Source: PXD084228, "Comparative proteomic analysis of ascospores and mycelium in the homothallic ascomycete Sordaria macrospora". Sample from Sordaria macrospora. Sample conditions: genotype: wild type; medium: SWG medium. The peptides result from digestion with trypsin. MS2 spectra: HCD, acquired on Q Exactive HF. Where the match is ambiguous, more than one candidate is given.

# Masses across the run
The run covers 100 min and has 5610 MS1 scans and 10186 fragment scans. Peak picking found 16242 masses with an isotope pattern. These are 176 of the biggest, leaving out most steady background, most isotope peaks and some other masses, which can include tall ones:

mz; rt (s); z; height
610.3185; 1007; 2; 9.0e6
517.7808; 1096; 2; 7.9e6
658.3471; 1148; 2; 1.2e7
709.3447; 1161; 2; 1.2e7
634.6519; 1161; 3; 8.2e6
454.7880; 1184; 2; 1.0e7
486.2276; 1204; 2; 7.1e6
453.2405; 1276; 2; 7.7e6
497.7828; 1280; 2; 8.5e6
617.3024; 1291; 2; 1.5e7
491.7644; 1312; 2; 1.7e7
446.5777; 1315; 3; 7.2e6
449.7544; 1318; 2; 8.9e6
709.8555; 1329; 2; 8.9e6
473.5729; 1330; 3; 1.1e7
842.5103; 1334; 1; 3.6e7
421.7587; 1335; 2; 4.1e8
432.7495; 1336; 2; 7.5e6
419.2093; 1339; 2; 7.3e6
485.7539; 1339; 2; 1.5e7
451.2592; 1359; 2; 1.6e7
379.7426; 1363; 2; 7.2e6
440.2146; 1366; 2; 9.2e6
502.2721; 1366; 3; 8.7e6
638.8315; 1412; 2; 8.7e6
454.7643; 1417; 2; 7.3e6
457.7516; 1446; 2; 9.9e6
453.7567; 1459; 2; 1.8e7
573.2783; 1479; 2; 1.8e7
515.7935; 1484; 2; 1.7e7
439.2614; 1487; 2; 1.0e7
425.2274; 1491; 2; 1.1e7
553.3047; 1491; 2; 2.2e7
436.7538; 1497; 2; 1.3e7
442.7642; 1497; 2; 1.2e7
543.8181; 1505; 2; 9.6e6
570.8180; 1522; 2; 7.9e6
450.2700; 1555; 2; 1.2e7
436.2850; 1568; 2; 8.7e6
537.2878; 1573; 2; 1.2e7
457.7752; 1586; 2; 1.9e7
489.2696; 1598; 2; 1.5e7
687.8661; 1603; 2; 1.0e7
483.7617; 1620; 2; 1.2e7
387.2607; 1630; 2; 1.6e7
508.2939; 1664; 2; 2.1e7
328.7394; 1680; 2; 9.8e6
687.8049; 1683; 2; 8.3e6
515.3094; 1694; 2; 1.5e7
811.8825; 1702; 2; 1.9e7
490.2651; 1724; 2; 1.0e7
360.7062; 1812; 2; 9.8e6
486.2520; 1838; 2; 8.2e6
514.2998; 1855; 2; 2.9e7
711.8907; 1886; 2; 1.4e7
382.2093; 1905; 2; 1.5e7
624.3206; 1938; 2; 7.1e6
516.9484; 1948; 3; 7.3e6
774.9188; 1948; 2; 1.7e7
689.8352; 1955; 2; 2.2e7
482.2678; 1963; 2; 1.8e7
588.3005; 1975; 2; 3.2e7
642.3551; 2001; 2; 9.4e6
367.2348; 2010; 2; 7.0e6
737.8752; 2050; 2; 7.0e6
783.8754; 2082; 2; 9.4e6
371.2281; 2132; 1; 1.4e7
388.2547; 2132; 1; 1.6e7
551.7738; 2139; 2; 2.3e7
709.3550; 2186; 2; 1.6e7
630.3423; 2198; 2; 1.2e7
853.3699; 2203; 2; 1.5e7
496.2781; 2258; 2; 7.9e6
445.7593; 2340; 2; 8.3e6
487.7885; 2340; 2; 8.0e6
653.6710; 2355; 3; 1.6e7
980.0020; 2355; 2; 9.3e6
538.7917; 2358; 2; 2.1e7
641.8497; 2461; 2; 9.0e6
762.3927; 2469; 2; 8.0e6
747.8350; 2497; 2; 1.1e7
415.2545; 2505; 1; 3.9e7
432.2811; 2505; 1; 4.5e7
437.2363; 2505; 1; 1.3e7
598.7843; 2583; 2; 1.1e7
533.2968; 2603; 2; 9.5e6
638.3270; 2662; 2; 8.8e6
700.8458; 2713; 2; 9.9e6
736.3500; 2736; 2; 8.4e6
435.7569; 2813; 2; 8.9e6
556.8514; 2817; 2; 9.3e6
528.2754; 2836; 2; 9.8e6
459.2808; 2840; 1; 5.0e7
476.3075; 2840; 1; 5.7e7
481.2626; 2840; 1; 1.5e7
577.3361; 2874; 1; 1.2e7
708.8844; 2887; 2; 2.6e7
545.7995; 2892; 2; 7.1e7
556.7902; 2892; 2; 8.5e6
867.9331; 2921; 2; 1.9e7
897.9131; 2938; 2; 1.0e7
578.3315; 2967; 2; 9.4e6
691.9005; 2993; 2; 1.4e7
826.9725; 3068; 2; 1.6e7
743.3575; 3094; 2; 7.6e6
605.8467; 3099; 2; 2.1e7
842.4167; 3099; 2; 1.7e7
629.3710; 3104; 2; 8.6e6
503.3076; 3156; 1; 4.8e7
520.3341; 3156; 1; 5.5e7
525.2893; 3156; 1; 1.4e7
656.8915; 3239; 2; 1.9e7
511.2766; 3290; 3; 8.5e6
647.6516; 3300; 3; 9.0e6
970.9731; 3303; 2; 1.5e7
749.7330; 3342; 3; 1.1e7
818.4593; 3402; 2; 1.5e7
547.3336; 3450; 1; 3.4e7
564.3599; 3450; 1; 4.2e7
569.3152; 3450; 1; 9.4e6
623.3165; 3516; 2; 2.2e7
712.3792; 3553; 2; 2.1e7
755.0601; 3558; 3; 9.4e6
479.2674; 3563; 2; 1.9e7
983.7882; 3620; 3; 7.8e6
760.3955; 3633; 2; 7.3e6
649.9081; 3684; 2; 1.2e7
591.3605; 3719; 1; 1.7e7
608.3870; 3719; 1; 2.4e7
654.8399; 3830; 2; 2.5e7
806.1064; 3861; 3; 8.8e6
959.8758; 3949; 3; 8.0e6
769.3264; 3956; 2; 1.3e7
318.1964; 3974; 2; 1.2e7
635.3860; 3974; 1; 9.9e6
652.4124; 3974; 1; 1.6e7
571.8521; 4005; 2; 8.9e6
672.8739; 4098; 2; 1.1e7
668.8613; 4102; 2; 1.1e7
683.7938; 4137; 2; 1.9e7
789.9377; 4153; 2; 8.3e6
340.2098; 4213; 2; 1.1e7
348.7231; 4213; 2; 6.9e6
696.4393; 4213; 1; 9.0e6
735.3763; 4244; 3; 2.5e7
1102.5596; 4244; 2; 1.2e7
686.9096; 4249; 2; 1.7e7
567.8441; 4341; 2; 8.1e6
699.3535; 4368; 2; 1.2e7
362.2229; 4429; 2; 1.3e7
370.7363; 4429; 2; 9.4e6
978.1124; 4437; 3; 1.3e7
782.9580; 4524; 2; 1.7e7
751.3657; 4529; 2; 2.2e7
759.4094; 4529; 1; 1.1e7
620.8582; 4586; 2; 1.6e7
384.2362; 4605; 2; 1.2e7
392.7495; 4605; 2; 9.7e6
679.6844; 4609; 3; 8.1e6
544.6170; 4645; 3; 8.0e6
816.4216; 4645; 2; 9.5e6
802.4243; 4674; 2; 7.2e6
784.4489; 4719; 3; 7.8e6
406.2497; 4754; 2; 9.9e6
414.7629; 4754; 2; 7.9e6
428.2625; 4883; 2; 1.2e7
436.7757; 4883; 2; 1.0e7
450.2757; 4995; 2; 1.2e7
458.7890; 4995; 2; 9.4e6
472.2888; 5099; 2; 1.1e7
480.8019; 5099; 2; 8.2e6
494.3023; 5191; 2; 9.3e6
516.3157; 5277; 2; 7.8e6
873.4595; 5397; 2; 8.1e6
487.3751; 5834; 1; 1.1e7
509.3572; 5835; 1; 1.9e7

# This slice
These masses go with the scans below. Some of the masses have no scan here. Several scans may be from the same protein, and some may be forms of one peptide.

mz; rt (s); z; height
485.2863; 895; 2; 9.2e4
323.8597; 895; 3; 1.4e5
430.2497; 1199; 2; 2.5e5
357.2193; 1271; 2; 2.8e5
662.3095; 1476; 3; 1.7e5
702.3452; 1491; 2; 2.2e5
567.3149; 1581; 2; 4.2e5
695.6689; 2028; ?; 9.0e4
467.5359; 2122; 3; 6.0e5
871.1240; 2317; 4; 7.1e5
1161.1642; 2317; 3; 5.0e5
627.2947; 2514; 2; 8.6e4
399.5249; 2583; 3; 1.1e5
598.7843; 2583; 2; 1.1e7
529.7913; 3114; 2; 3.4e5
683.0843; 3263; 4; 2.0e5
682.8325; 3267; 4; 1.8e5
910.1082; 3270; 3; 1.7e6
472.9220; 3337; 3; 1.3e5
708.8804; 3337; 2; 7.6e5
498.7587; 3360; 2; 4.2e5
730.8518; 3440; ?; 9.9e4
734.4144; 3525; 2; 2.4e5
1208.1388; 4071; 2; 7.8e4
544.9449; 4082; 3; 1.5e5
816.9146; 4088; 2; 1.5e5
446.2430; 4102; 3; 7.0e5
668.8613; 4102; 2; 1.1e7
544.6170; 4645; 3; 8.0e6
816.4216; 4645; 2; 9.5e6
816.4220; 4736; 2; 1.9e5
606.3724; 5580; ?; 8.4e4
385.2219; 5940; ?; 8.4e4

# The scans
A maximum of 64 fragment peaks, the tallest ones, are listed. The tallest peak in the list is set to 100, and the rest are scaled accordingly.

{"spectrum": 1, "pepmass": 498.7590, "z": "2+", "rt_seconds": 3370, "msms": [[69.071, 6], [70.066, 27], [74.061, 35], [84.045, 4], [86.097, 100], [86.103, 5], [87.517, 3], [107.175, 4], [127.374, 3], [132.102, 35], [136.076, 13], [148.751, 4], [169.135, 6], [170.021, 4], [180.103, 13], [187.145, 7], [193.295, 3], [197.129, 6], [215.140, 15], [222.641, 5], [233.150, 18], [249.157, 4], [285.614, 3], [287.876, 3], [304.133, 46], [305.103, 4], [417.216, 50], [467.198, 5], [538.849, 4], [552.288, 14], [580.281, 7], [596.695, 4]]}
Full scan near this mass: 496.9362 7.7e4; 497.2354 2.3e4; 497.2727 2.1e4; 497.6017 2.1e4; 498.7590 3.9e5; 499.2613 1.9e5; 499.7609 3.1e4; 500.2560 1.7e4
Assignment: no peptide assigned

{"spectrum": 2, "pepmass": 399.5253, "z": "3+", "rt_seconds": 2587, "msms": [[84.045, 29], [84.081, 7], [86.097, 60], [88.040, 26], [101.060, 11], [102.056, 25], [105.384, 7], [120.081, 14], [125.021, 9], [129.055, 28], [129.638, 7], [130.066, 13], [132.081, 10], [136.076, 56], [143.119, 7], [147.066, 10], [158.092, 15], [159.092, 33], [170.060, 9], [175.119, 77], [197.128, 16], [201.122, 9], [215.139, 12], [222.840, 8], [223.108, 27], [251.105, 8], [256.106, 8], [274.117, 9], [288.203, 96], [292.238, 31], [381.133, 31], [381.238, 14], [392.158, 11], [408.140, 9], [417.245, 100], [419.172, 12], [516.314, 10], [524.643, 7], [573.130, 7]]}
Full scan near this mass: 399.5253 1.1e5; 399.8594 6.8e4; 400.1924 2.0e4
Assignment: WSYEDVEIR (almost certain)
Assignments: y1 = 175.119, y2 = 288.203, y3 = 417.245, y4 = 516.314, b2 = 274.117, y1-NH3 = 158.092, b2-H2O = 256.106, b3-H2O = 419.172, internal SY-CO = 223.108, internal SY = 251.105, internal YED = 408.140, immonium E-H2O = 84.045, immonium L/I = 86.097, immonium D = 88.040, immonium E = 102.056, immonium Y = 136.076, immonium W = 159.092

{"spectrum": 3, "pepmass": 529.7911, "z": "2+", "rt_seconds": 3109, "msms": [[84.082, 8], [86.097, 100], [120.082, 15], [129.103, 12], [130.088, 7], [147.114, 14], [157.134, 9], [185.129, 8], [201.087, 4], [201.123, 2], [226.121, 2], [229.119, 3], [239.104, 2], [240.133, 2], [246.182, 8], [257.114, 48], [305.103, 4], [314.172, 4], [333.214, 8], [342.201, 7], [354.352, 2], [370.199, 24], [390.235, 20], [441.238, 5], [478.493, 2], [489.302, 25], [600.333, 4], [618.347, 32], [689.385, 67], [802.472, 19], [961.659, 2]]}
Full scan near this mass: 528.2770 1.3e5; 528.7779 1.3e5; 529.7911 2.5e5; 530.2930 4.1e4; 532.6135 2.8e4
Assignment: [Formyl]-EVLAEVGSVK (highly likely)
Assignments: y1 = 147.114, y2 = 246.182, y3 = 333.214, y4 = 390.235, y5 = 489.302, y6 = 618.347, y7 = 689.385, y8 = 802.472, b2 = 257.114, b3 = 370.199, b4 = 441.238, y1-H2O = 129.103, y1-NH3 = 130.088, y6-H2O = 600.333, b2-H2O = 239.104, a2 = 229.119, a3 = 342.201, internal LA-CO = 157.134, internal LA = 185.129, internal AE = 201.087, internal LAE = 314.172, immonium K-NH3 = 84.082, immonium L/I = 86.097

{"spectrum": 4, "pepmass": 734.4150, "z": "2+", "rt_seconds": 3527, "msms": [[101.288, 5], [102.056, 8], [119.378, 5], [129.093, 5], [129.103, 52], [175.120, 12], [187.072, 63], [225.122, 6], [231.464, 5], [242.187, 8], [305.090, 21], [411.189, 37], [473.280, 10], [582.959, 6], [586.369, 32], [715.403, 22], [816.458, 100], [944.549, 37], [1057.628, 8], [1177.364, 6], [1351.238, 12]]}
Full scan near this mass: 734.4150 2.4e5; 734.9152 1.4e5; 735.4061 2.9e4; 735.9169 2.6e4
Assignment: [Gln->pyro-Glu]-QLGELKTELGQLR (almost certain)
Assignments: y1 = 175.120, y4 = 473.280, y5 = 586.369, y6 = 715.403, y7 = 816.458, y8 = 944.549, y9 = 1057.628, b2 = 225.122, b4 = 411.189, internal GE = 187.072, internal LK = 242.187, immonium E = 102.056

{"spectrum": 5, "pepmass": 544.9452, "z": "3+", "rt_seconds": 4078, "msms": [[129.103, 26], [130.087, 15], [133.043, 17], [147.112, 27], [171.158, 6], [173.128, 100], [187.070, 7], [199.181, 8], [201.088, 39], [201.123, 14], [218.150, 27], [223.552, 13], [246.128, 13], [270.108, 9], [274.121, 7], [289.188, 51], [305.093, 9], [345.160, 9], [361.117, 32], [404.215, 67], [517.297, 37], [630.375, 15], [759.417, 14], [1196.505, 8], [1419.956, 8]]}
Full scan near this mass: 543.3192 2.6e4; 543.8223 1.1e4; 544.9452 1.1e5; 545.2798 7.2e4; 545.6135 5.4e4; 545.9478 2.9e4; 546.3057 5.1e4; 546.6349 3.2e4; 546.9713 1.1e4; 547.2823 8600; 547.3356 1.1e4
Assignment: SIAEC[Carbamidomethyl]LAEELIN[Deamidated]AAK (almost certain)
Assignments: y1 = 147.112, y2 = 218.150, y3 = 289.188, y4 = 404.215, y5 = 517.297, y6 = 630.375, y7 = 759.417, b2 = 201.123, y1-H2O = 129.103, y1-NH3 = 130.087, a2 = 173.128, internal N[Deamidated]A = 187.070, internal AE = 201.088, internal C[Carbamidomethyl]L-CO = 246.128, internal C[Carbamidomethyl]L = 274.121, internal C[Carbamidomethyl]LA = 345.160, internal AEC[Carbamidomethyl] = 361.117, immonium C(cam) = 133.043

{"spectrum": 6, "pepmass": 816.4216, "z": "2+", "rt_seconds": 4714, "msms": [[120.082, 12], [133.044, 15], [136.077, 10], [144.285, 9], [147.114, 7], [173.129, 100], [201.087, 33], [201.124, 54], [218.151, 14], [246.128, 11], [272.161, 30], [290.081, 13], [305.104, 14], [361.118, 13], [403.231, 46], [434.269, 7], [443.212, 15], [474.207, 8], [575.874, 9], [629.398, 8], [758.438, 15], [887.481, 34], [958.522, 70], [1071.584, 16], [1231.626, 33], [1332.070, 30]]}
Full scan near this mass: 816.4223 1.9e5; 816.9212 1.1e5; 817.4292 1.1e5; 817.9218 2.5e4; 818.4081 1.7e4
Against scan 5, this peptide measures about 0.99 Da lighter. Recurring here: scan 5's b2, y1 and y2. Moved by the same mass: that scan's y4 to 403.231, y6 to 629.398, y7 to 758.438.
Assignment: SIAEC[Carbamidomethyl]LAEELINAAK (almost certain)
Assignments: y1 = 147.114, y2 = 218.151, y4 = 403.231, y6 = 629.398, y7 = 758.438, y8 = 887.481, y9 = 958.522, y10 = 1071.584, y11 = 1231.626, b2 = 201.124, b3 = 272.161, a2 = 173.129, internal AE = 201.087, internal EC[Carbamidomethyl] = 290.081, internal AEC[Carbamidomethyl] = 361.118, internal LAEE = 443.212, immonium C(cam) = 133.044

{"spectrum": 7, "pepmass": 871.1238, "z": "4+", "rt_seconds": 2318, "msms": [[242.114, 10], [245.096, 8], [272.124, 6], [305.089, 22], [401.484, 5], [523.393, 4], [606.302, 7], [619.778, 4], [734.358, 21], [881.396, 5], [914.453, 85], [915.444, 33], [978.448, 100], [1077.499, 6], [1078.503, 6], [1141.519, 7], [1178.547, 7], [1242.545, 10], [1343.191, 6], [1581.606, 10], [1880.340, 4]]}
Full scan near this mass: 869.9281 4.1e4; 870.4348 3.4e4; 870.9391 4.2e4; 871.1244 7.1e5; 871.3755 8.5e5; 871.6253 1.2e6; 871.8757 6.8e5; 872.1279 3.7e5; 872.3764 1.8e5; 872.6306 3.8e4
Assignment: [Acetyl]-SAANDDAQHEHTFDSVDAGASATYPM[Oxidation]QC[Carbamidomethyl]SALR (highly likely)
Assignments: y5 = 606.302, y6 = 734.358, y7 = 881.396, y8 = 978.448, y9 = 1141.519, b3 = 272.124, b14 = 1581.606, y8-CH4SO = 914.453, internal PM[Oxidation] = 245.096

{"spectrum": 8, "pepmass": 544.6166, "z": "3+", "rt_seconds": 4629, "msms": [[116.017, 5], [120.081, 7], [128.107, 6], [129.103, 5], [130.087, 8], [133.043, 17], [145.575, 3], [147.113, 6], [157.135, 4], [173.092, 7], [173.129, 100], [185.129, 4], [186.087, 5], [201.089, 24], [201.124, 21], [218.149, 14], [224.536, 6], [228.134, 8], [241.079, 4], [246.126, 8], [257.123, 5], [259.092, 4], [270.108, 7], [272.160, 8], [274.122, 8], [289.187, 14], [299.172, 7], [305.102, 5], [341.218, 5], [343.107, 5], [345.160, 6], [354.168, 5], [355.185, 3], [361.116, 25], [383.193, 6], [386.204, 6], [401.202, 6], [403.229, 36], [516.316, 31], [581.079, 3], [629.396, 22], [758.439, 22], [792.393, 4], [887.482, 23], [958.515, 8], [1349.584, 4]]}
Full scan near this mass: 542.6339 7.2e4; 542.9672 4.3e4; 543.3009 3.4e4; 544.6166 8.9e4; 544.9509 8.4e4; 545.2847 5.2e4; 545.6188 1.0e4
The same neutral mass as scan 6, in a different charge state. Shared peaks include that scan's b3, y1, y2, y4, y6, y7, y8 and y9.
Assignment: SIAEC[Carbamidomethyl]LAEELINAAK (almost certain)
Assignments: y1 = 147.113, y2 = 218.149, y3 = 289.187, y4 = 403.229, y5 = 516.316, y6 = 629.396, y7 = 758.439, y8 = 887.482, y9 = 958.515, b2 = 201.124, b3 = 272.160, b4 = 401.202, y1-H2O = 129.103, y1-NH3 = 130.087, y4-NH3 = 386.204, b4-H2O = 383.193, a2 = 173.129, internal IA-CO = 157.135, internal AE-CO = 173.092, internal IA = 185.129, internal NA = 186.087, internal AE = 201.089, internal IN = 228.134, internal C[Carbamidomethyl]L-CO = 246.126, internal NAA = 257.123, internal EE = 259.092, internal C[Carbamidomethyl]L = 274.122, internal INA = 299.172, internal LIN = 341.218, internal AEC[Carbamidomethyl]-H2O = 343.107, internal C[Carbamidomethyl]LA = 345.160, internal AEC[Carbamidomethyl] = 361.116, immonium C(cam) = 133.043

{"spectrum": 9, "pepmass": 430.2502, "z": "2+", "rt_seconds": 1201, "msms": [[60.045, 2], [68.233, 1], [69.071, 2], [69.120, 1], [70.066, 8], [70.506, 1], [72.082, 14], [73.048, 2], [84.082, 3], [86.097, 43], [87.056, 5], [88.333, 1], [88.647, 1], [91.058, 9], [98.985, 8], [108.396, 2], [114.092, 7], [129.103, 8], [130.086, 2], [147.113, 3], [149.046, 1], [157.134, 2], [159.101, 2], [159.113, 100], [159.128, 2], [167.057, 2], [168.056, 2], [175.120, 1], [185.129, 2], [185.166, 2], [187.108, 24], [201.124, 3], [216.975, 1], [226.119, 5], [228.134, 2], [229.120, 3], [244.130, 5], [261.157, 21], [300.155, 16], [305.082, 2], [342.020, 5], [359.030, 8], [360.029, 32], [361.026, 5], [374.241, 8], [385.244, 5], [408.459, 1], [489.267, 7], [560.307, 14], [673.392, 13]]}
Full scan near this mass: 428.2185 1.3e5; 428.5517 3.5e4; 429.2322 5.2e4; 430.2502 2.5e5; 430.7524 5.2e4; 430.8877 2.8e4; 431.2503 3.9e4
Assignment: SVIADINK (almost certain)
Assignments: y1 = 147.113, y2 = 261.157, y3 = 374.241, y4 = 489.267, y5 = 560.307, y6 = 673.392, b2 = 187.108, y1-H2O = 129.103, y1-NH3 = 130.086, y2-NH3 = 244.130, a1 = 60.045, a2 = 159.113, internal IA-CO = 157.134, internal IA = 185.129, internal DI-CO = 201.124, internal IN = 228.134, internal DI = 229.120, internal IAD = 300.155, immonium V = 72.082, immonium K-NH3 = 84.082, immonium L/I = 86.097, immonium N = 87.056

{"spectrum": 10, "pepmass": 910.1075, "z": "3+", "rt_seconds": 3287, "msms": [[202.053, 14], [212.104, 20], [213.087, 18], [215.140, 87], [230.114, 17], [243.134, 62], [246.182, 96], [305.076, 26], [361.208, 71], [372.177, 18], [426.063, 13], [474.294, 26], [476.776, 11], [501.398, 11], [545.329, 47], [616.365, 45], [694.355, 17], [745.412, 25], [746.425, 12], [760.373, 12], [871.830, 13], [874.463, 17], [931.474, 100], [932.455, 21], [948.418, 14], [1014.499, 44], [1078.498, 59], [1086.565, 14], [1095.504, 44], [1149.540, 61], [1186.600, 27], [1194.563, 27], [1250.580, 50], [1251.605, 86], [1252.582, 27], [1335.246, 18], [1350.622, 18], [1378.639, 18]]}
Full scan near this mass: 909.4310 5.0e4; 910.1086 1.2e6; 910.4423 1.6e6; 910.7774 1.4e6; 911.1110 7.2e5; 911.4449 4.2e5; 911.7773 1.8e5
Assignment: LEEEGKDFFVGVQTAM[Oxidation]GEEAAIDVK (almost certain)
Assignments: y2 = 246.182, y3 = 361.208, y4 = 474.294, y5 = 545.329, y6 = 616.365, y7 = 745.412, y8 = 874.463, y9 = 931.474, y10 = 1078.498, y11 = 1149.540, y12 = 1250.580, y13 = 1378.639, b2 = 243.134, b3 = 372.177, b8 = 948.418, b9 = 1095.504, b10 = 1194.563, b11 = 1251.605, y12-CH4SO = 1186.600, a2 = 215.140, internal QT-H2O = 212.104, internal QT = 230.114

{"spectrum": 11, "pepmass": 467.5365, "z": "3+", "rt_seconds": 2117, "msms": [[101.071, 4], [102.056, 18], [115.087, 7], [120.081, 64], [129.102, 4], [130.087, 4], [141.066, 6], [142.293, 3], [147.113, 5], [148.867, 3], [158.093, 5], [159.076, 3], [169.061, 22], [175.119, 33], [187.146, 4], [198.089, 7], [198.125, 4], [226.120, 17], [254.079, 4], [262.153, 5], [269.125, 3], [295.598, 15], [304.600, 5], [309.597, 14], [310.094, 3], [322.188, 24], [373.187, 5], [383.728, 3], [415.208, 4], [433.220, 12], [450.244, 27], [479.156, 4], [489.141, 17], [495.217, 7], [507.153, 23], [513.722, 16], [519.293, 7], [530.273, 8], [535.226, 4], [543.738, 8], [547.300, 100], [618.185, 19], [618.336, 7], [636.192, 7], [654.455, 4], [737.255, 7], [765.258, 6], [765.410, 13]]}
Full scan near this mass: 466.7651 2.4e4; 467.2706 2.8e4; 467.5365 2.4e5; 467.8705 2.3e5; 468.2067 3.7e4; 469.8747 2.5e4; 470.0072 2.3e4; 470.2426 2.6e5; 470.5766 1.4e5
Assignment: TTEQM[Oxidation]HM[Oxidation]TYAR (about even)
Assignments: y1 = 175.119, y8^2 = 535.226, y1-NH3 = 158.093, immonium Q = 101.071, immonium E = 102.056

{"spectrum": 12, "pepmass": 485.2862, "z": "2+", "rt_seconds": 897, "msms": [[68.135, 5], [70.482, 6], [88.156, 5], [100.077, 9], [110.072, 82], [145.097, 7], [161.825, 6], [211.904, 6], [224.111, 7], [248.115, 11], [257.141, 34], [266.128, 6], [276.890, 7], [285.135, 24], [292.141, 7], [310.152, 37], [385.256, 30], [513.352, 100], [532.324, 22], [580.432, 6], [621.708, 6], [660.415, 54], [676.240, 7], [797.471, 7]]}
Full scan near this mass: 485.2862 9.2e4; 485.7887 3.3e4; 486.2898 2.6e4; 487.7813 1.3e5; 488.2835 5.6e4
Assignment: ATHFPLRK (highly likely)
Assignments: y4 = 513.352, y5 = 660.415, y6 = 797.471, b3 = 310.152, b3-H2O = 292.141, a2 = 145.097, internal HF-CO = 257.141, internal HF = 285.135, immonium H = 110.072

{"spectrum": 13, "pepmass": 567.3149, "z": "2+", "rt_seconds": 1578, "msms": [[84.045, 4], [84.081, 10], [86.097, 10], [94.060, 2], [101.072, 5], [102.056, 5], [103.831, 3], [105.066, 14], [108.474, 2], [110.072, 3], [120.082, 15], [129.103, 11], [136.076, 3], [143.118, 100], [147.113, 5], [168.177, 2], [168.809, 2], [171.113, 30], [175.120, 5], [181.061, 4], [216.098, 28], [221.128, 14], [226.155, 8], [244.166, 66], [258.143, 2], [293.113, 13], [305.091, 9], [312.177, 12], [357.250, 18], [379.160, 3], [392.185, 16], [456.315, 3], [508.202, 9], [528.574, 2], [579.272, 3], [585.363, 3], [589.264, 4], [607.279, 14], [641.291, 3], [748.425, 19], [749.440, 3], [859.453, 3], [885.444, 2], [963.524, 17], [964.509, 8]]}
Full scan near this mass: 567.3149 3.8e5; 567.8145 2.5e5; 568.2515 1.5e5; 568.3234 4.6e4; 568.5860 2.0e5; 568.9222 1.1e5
Assignment: AVSQYEVLPK (almost certain)
Assignments: y1 = 147.113, y2 = 244.166, y3 = 357.250, y4 = 456.315, y5 = 585.363, y6 = 748.425, y8 = 963.524, b2 = 171.113, b3 = 258.143, y1-H2O = 129.103, y2-H2O = 226.155, y7-NH3 = 859.453, a2 = 143.118, internal SQ = 216.098, internal YE = 293.113, internal SQY = 379.160, internal YEV = 392.185, internal SQYE = 508.202, immonium E-H2O = 84.045, immonium K-NH3 = 84.081, immonium L/I = 86.097, immonium Q = 101.072, immonium E = 102.056, immonium Y = 136.076

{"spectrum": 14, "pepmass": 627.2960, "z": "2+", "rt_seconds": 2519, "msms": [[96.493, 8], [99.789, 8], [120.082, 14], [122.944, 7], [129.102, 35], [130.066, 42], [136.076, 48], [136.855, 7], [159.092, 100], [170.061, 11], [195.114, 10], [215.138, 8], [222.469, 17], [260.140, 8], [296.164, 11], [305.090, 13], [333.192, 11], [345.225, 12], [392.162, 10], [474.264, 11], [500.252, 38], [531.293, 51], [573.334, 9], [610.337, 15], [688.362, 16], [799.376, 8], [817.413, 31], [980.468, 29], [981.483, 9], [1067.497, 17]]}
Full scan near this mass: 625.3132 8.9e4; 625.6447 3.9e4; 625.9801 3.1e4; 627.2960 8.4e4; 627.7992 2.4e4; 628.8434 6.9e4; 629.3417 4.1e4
Assignment: WSYEDVE[Carbamidomethyl]IR (less likely)
Assignments: y3 = 474.264, y4 = 573.334, y5 = 688.362, y6 = 817.413, y7 = 980.468, y8 = 1067.497, immonium Y = 136.076, immonium W = 159.092

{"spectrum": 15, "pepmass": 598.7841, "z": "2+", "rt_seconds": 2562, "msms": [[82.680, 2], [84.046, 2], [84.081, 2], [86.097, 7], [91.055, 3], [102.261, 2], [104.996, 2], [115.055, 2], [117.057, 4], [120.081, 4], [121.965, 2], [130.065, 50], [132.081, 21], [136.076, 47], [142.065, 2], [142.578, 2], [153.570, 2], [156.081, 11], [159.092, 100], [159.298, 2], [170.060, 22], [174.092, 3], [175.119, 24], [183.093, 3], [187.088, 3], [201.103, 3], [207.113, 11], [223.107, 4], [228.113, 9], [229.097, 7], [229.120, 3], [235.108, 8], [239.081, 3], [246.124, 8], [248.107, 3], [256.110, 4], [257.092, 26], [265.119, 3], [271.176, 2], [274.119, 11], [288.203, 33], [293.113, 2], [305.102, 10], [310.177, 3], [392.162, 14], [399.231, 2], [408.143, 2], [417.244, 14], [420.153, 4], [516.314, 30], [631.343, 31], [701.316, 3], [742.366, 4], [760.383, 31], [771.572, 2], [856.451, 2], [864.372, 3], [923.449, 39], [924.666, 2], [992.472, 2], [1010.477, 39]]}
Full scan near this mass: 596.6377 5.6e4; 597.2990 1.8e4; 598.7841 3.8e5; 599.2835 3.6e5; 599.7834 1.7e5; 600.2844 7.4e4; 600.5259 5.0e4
Same neutral mass as scan 2, in a different charge state and at about the same time. Recurring here: scan 2's b2, y1, y2, y3 and y4.
Assignment: WSYEDVEIR (almost certain)
Assignments: y1 = 175.119, y2 = 288.203, y3 = 417.244, y4 = 516.314, y5 = 631.343, y6 = 760.383, y7 = 923.449, y8 = 1010.477, b2 = 274.119, y2-NH3 = 271.176, y3-H2O = 399.231, y6-H2O = 742.366, y8-H2O = 992.472, b2-H2O = 256.110, a2 = 246.124, internal VE = 229.120, internal YE-CO = 265.119, internal YE = 293.113, internal YED = 408.143, immonium E-H2O = 84.046, immonium L/I = 86.097, immonium Y = 136.076, immonium W = 159.092

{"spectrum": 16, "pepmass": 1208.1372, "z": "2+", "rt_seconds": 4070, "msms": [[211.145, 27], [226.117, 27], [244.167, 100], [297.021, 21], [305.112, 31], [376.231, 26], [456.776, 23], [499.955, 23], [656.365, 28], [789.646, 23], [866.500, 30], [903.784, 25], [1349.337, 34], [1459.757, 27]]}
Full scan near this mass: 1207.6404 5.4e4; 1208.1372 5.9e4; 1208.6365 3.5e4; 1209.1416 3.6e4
Assignment: IPQFNQQVLYDTTPLPDSIPK with an M+1 precursor (highly likely)
Assignments: y2 = 244.167, y6 = 656.365, y8 = 866.500, b2 = 211.145, internal PQ = 226.117

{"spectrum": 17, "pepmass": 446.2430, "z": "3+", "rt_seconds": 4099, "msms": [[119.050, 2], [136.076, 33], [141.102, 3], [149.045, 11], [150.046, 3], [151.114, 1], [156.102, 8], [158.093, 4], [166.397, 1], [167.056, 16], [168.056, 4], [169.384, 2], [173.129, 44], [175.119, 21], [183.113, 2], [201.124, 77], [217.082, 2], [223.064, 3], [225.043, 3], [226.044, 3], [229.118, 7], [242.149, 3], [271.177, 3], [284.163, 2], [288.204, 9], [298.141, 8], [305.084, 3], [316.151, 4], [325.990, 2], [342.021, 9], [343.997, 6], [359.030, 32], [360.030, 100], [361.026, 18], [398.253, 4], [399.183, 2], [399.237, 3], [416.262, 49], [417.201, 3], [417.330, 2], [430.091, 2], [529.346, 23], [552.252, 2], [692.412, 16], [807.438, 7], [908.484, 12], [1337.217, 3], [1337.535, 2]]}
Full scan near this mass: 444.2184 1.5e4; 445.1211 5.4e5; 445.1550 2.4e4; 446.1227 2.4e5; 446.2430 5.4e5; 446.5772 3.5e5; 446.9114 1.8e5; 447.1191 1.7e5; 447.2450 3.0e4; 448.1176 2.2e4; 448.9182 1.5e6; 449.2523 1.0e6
Assignment: DISLTDYIQIR (almost certain)
Assignments: y1 = 175.119, y2 = 288.204, y3 = 416.262, y4 = 529.346, y5 = 692.412, y6 = 807.438, y7 = 908.484, b2 = 229.118, b3 = 316.151, y1-NH3 = 158.093, y2-NH3 = 271.177, y3-H2O = 398.253, y3-NH3 = 399.237, b3-H2O = 298.141, a2 = 201.124, internal TD = 217.082, internal IQ = 242.149, internal SLTD = 417.201, immonium Y = 136.076

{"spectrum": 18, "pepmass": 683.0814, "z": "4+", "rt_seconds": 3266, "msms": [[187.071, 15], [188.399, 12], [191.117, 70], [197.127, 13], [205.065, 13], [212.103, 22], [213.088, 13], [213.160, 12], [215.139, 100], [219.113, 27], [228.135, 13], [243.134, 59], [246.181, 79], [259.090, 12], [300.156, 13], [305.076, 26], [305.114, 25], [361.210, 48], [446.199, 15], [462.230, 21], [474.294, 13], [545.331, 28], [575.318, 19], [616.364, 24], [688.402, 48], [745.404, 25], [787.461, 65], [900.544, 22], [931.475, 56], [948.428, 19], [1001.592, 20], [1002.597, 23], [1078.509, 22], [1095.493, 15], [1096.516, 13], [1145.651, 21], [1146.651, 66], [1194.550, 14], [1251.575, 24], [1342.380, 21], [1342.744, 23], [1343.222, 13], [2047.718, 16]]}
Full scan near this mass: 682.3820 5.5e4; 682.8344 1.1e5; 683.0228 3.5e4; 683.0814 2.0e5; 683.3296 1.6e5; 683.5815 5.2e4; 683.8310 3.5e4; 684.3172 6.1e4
Assignment: LEEEGKDFFVGVQTAM[Oxidation]GEEAAIDVK with an M+1 precursor (highly likely); or LEEEGKDFFVGVQ[Deamidated]TAM[Oxidation]GEEAAIDVK (less likely)
A deamidated peptide is hard to tell from a heavier isotope of the unmodified one.
Assignments, taking the likeliest candidate: y2 = 246.181, y3 = 361.210, y4 = 474.294, y5 = 545.331, y6 = 616.364, y7 = 745.404, y9 = 931.475, y10 = 1078.509, b2 = 243.134, b8 = 948.428, b9 = 1095.493, b10 = 1194.550, b11 = 1251.575, a2 = 215.139, internal EG = 187.071, internal M[Oxidation]G = 205.065, internal VQ = 228.135, internal EE = 259.090, internal AID = 300.156

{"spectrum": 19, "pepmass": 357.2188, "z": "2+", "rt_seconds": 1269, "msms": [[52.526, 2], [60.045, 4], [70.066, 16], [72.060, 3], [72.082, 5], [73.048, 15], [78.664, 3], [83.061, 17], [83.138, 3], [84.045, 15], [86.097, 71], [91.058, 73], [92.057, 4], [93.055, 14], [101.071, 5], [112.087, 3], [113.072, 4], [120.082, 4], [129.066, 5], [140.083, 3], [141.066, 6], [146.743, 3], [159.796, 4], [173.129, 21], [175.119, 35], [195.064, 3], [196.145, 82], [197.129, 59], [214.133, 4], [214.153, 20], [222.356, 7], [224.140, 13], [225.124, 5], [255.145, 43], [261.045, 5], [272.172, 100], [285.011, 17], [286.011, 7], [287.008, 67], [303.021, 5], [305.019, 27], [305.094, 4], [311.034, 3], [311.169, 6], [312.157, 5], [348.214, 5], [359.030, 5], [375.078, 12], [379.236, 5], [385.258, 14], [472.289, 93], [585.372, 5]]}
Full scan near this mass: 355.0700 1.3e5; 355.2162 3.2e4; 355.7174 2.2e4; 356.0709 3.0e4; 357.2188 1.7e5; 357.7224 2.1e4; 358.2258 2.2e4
Assignment: AGVTIPR (about even)
Assignments: y1 = 175.119, y2 = 272.172, y3 = 385.258, y5 = 585.372, b2 = 129.066, y2-NH3 = 255.145, b4-H2O = 311.169, a2 = 101.071, prec-H2O^2 = 348.214, immonium P = 70.066, immonium V = 72.082, immonium L/I = 86.097, immonium R-NH3 = 112.087

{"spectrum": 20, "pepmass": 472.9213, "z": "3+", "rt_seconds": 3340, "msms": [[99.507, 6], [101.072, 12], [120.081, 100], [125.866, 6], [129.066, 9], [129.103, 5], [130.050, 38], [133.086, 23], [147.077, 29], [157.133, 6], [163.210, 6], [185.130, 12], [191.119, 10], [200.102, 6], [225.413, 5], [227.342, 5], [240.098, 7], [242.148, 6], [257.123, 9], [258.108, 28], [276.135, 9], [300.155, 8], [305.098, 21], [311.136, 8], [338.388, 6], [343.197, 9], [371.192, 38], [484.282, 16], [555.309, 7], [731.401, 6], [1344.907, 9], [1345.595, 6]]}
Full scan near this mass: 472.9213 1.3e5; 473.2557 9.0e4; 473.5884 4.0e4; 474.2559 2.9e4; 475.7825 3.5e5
Assignment: IAGEIIAFQQAQQ (highly likely)
Assignments: y1 = 147.077, b2 = 185.130, b3 = 242.148, b4 = 371.192, b5 = 484.282, y1-H2O = 129.066, y1-NH3 = 130.050, y2-H2O = 257.123, y2-NH3 = 258.108, a2 = 157.133, a4 = 343.197, internal QA = 200.102, internal FQ = 276.135, internal GEI = 300.155, immonium Q = 101.072, immonium F = 120.081

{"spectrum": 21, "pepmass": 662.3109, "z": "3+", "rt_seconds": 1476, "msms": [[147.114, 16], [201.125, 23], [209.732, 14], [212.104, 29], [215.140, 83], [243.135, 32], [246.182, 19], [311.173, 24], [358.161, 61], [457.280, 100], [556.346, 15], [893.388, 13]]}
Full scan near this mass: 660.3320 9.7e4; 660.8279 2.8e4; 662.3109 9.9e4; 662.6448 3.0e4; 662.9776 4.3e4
Assignment: LEDLC[Carbamidomethyl]PSTHNM[Oxidation]DVPNVK (highly likely)
Assignments: y1 = 147.114, y2 = 246.182, y4 = 457.280, y5 = 556.346, b2 = 243.135, b3 = 358.161, a2 = 215.140, internal PN = 212.104, internal VPN = 311.173

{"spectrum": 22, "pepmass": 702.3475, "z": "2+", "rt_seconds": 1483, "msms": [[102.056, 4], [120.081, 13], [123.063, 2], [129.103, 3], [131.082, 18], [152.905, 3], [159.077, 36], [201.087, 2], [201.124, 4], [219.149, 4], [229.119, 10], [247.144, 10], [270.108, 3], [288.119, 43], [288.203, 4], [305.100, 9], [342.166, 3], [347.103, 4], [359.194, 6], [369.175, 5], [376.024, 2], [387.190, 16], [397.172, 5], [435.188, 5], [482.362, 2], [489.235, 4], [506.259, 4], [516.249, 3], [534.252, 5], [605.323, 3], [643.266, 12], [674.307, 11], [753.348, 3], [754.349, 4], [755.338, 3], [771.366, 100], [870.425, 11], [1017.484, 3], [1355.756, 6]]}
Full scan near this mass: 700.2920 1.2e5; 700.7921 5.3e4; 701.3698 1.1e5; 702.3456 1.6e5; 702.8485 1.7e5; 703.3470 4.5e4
Assignment: SAEVFVPPSDNNK (almost certain)
Assignments: y6 = 674.307, y7 = 771.366, y8 = 870.425, y9 = 1017.484, b2 = 159.077, b3 = 288.119, b4 = 387.190, b5 = 534.252, y1-H2O = 129.103, y7-H2O = 753.348, y7-NH3 = 754.349, b3-H2O = 270.108, b4-H2O = 369.175, b5-H2O = 516.249, a2 = 131.082, a4 = 359.194, a5 = 506.259, internal AE = 201.087, internal EV-CO = 201.124, internal VF-CO = 219.149, internal EV = 229.119, internal VF = 247.144, internal PPSD = 397.172, immonium E = 102.056, immonium F = 120.081

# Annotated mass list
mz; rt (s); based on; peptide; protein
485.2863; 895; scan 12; ATHFPLRK; 60S ribosomal protein L35 (A0A8S9A0P2)
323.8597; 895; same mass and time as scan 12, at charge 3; ATHFPLRK; 60S ribosomal protein L35 (A0A8S9A0P2)
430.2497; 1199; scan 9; SVIADINK; NADH-ubiquinone oxidoreductase (A0A8S8ZY97)
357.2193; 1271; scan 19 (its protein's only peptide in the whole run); AGVTIPR (uncertain); NADH-ubiquinone oxidoreductase 78 kDa subunit, mitochondrial (A0A8S8ZSA0), if the peptide is right (rests on one peptide)
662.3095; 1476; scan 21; LEDLC[Carbamidomethyl]PSTHNM[Oxidation]DVPNVK; Eukaryotic translation initiation factor 5A (A0A8S9A1U8)
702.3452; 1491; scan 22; SAEVFVPPSDNNK; NADH-ubiquinone oxidoreductase (A0A8S8ZY97)
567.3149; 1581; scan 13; AVSQYEVLPK; Small ribosomal subunit protein uS7 domain-containing protein (A0A8S8ZMV6)
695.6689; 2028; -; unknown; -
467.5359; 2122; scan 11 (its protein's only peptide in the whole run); TTEQM[Oxidation]HM[Oxidation]TYAR (uncertain); Gylcosyl hydrolase 115 C-terminal domain-containing protein (A0A8S8ZMS3), if the peptide is right (rests on one peptide)
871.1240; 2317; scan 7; [Acetyl]-SAANDDAQHEHTFDSVDAGASATYPM[Oxidation]QC[Carbamidomethyl]SALR; Eukaryotic translation initiation factor 5A (A0A8S9A1U8)
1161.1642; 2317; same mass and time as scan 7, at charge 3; [Acetyl]-SAANDDAQHEHTFDSVDAGASATYPM[Oxidation]QC[Carbamidomethyl]SALR; Eukaryotic translation initiation factor 5A (A0A8S9A1U8)
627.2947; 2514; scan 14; WSYEDVE[Carbamidomethyl]IR (only a guess); Small ribosomal subunit protein uS7 domain-containing protein (A0A8S8ZMV6), if the peptide is right
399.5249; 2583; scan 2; WSYEDVEIR; Small ribosomal subunit protein uS7 domain-containing protein (A0A8S8ZMV6)
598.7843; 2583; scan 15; WSYEDVEIR; Small ribosomal subunit protein uS7 domain-containing protein (A0A8S8ZMV6)
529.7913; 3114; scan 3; [Formyl]-EVLAEVGSVK; Small ribosomal subunit protein uS7 domain-containing protein (A0A8S8ZMV6)
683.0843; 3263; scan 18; LEEEGKDFFVGVQTAM[Oxidation]GEEAAIDVK with an M+1 precursor; Eukaryotic translation initiation factor 5A (A0A8S9A1U8)
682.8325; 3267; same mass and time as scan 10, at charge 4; LEEEGKDFFVGVQTAM[Oxidation]GEEAAIDVK; Eukaryotic translation initiation factor 5A (A0A8S9A1U8)
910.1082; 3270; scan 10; LEEEGKDFFVGVQTAM[Oxidation]GEEAAIDVK; Eukaryotic translation initiation factor 5A (A0A8S9A1U8)
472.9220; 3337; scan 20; IAGEIIAFQQAQQ; Phosphoribosylglycinamide formyltransferase (A0A8S8ZE10)
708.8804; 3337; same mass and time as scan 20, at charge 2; IAGEIIAFQQAQQ; Phosphoribosylglycinamide formyltransferase (A0A8S8ZE10)
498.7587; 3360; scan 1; unknown; -
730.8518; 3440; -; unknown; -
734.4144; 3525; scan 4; [Gln->pyro-Glu]-QLGELKTELGQLR; 60S ribosomal protein L35 (A0A8S9A0P2)
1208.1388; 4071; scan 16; IPQFNQQVLYDTTPLPDSIPK with an M+1 precursor; NADH-ubiquinone oxidoreductase (A0A8S8ZY97)
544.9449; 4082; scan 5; SIAEC[Carbamidomethyl]LAEELIN[Deamidated]AAK; Small ribosomal subunit protein uS7 domain-containing protein (A0A8S8ZMV6)
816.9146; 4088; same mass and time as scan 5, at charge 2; SIAEC[Carbamidomethyl]LAEELIN[Deamidated]AAK; Small ribosomal subunit protein uS7 domain-containing protein (A0A8S8ZMV6)
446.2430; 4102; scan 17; DISLTDYIQIR; Small ribosomal subunit protein uS7 domain-containing protein (A0A8S8ZMV6)
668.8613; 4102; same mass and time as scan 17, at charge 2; DISLTDYIQIR; Small ribosomal subunit protein uS7 domain-containing protein (A0A8S8ZMV6)
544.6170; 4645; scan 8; SIAEC[Carbamidomethyl]LAEELINAAK; Small ribosomal subunit protein uS7 domain-containing protein (A0A8S8ZMV6)
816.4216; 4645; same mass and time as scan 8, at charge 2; SIAEC[Carbamidomethyl]LAEELINAAK; Small ribosomal subunit protein uS7 domain-containing protein (A0A8S8ZMV6)
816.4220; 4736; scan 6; SIAEC[Carbamidomethyl]LAEELINAAK; Small ribosomal subunit protein uS7 domain-containing protein (A0A8S8ZMV6)
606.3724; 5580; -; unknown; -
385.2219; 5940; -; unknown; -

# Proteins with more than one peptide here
- Scans 2, 3, 5, 6, 8, 13, 15 and 17: 5 peptides of Small ribosomal subunit protein uS7 domain-containing protein (SMACR_08178, A0A8S8ZMV6). These scans cover residues 10-29, 34-53 and 177-191 of its 213 residues. Scan 14 may belong here too.
- Scans 4 and 12: 2 peptides of 60S ribosomal protein L35 (SMACR_04365, A0A8S9A0P2). These scans cover residues 24-36 and 114-121 of its 154 residues.
- Scans 7, 10, 18 and 21: 3 peptides of Eukaryotic translation initiation factor 5A (SMACR_01714, A0A8S9A1U8). These scans cover residues 2-33, 76-92 and 133-157 of its 163 residues.
- Scans 9, 16 and 22: 3 peptides of NADH-ubiquinone oxidoreductase (SMACR_05997, A0A8S8ZY97). These scans cover residues 5-25, 82-89 and 159-171 of its 180 residues.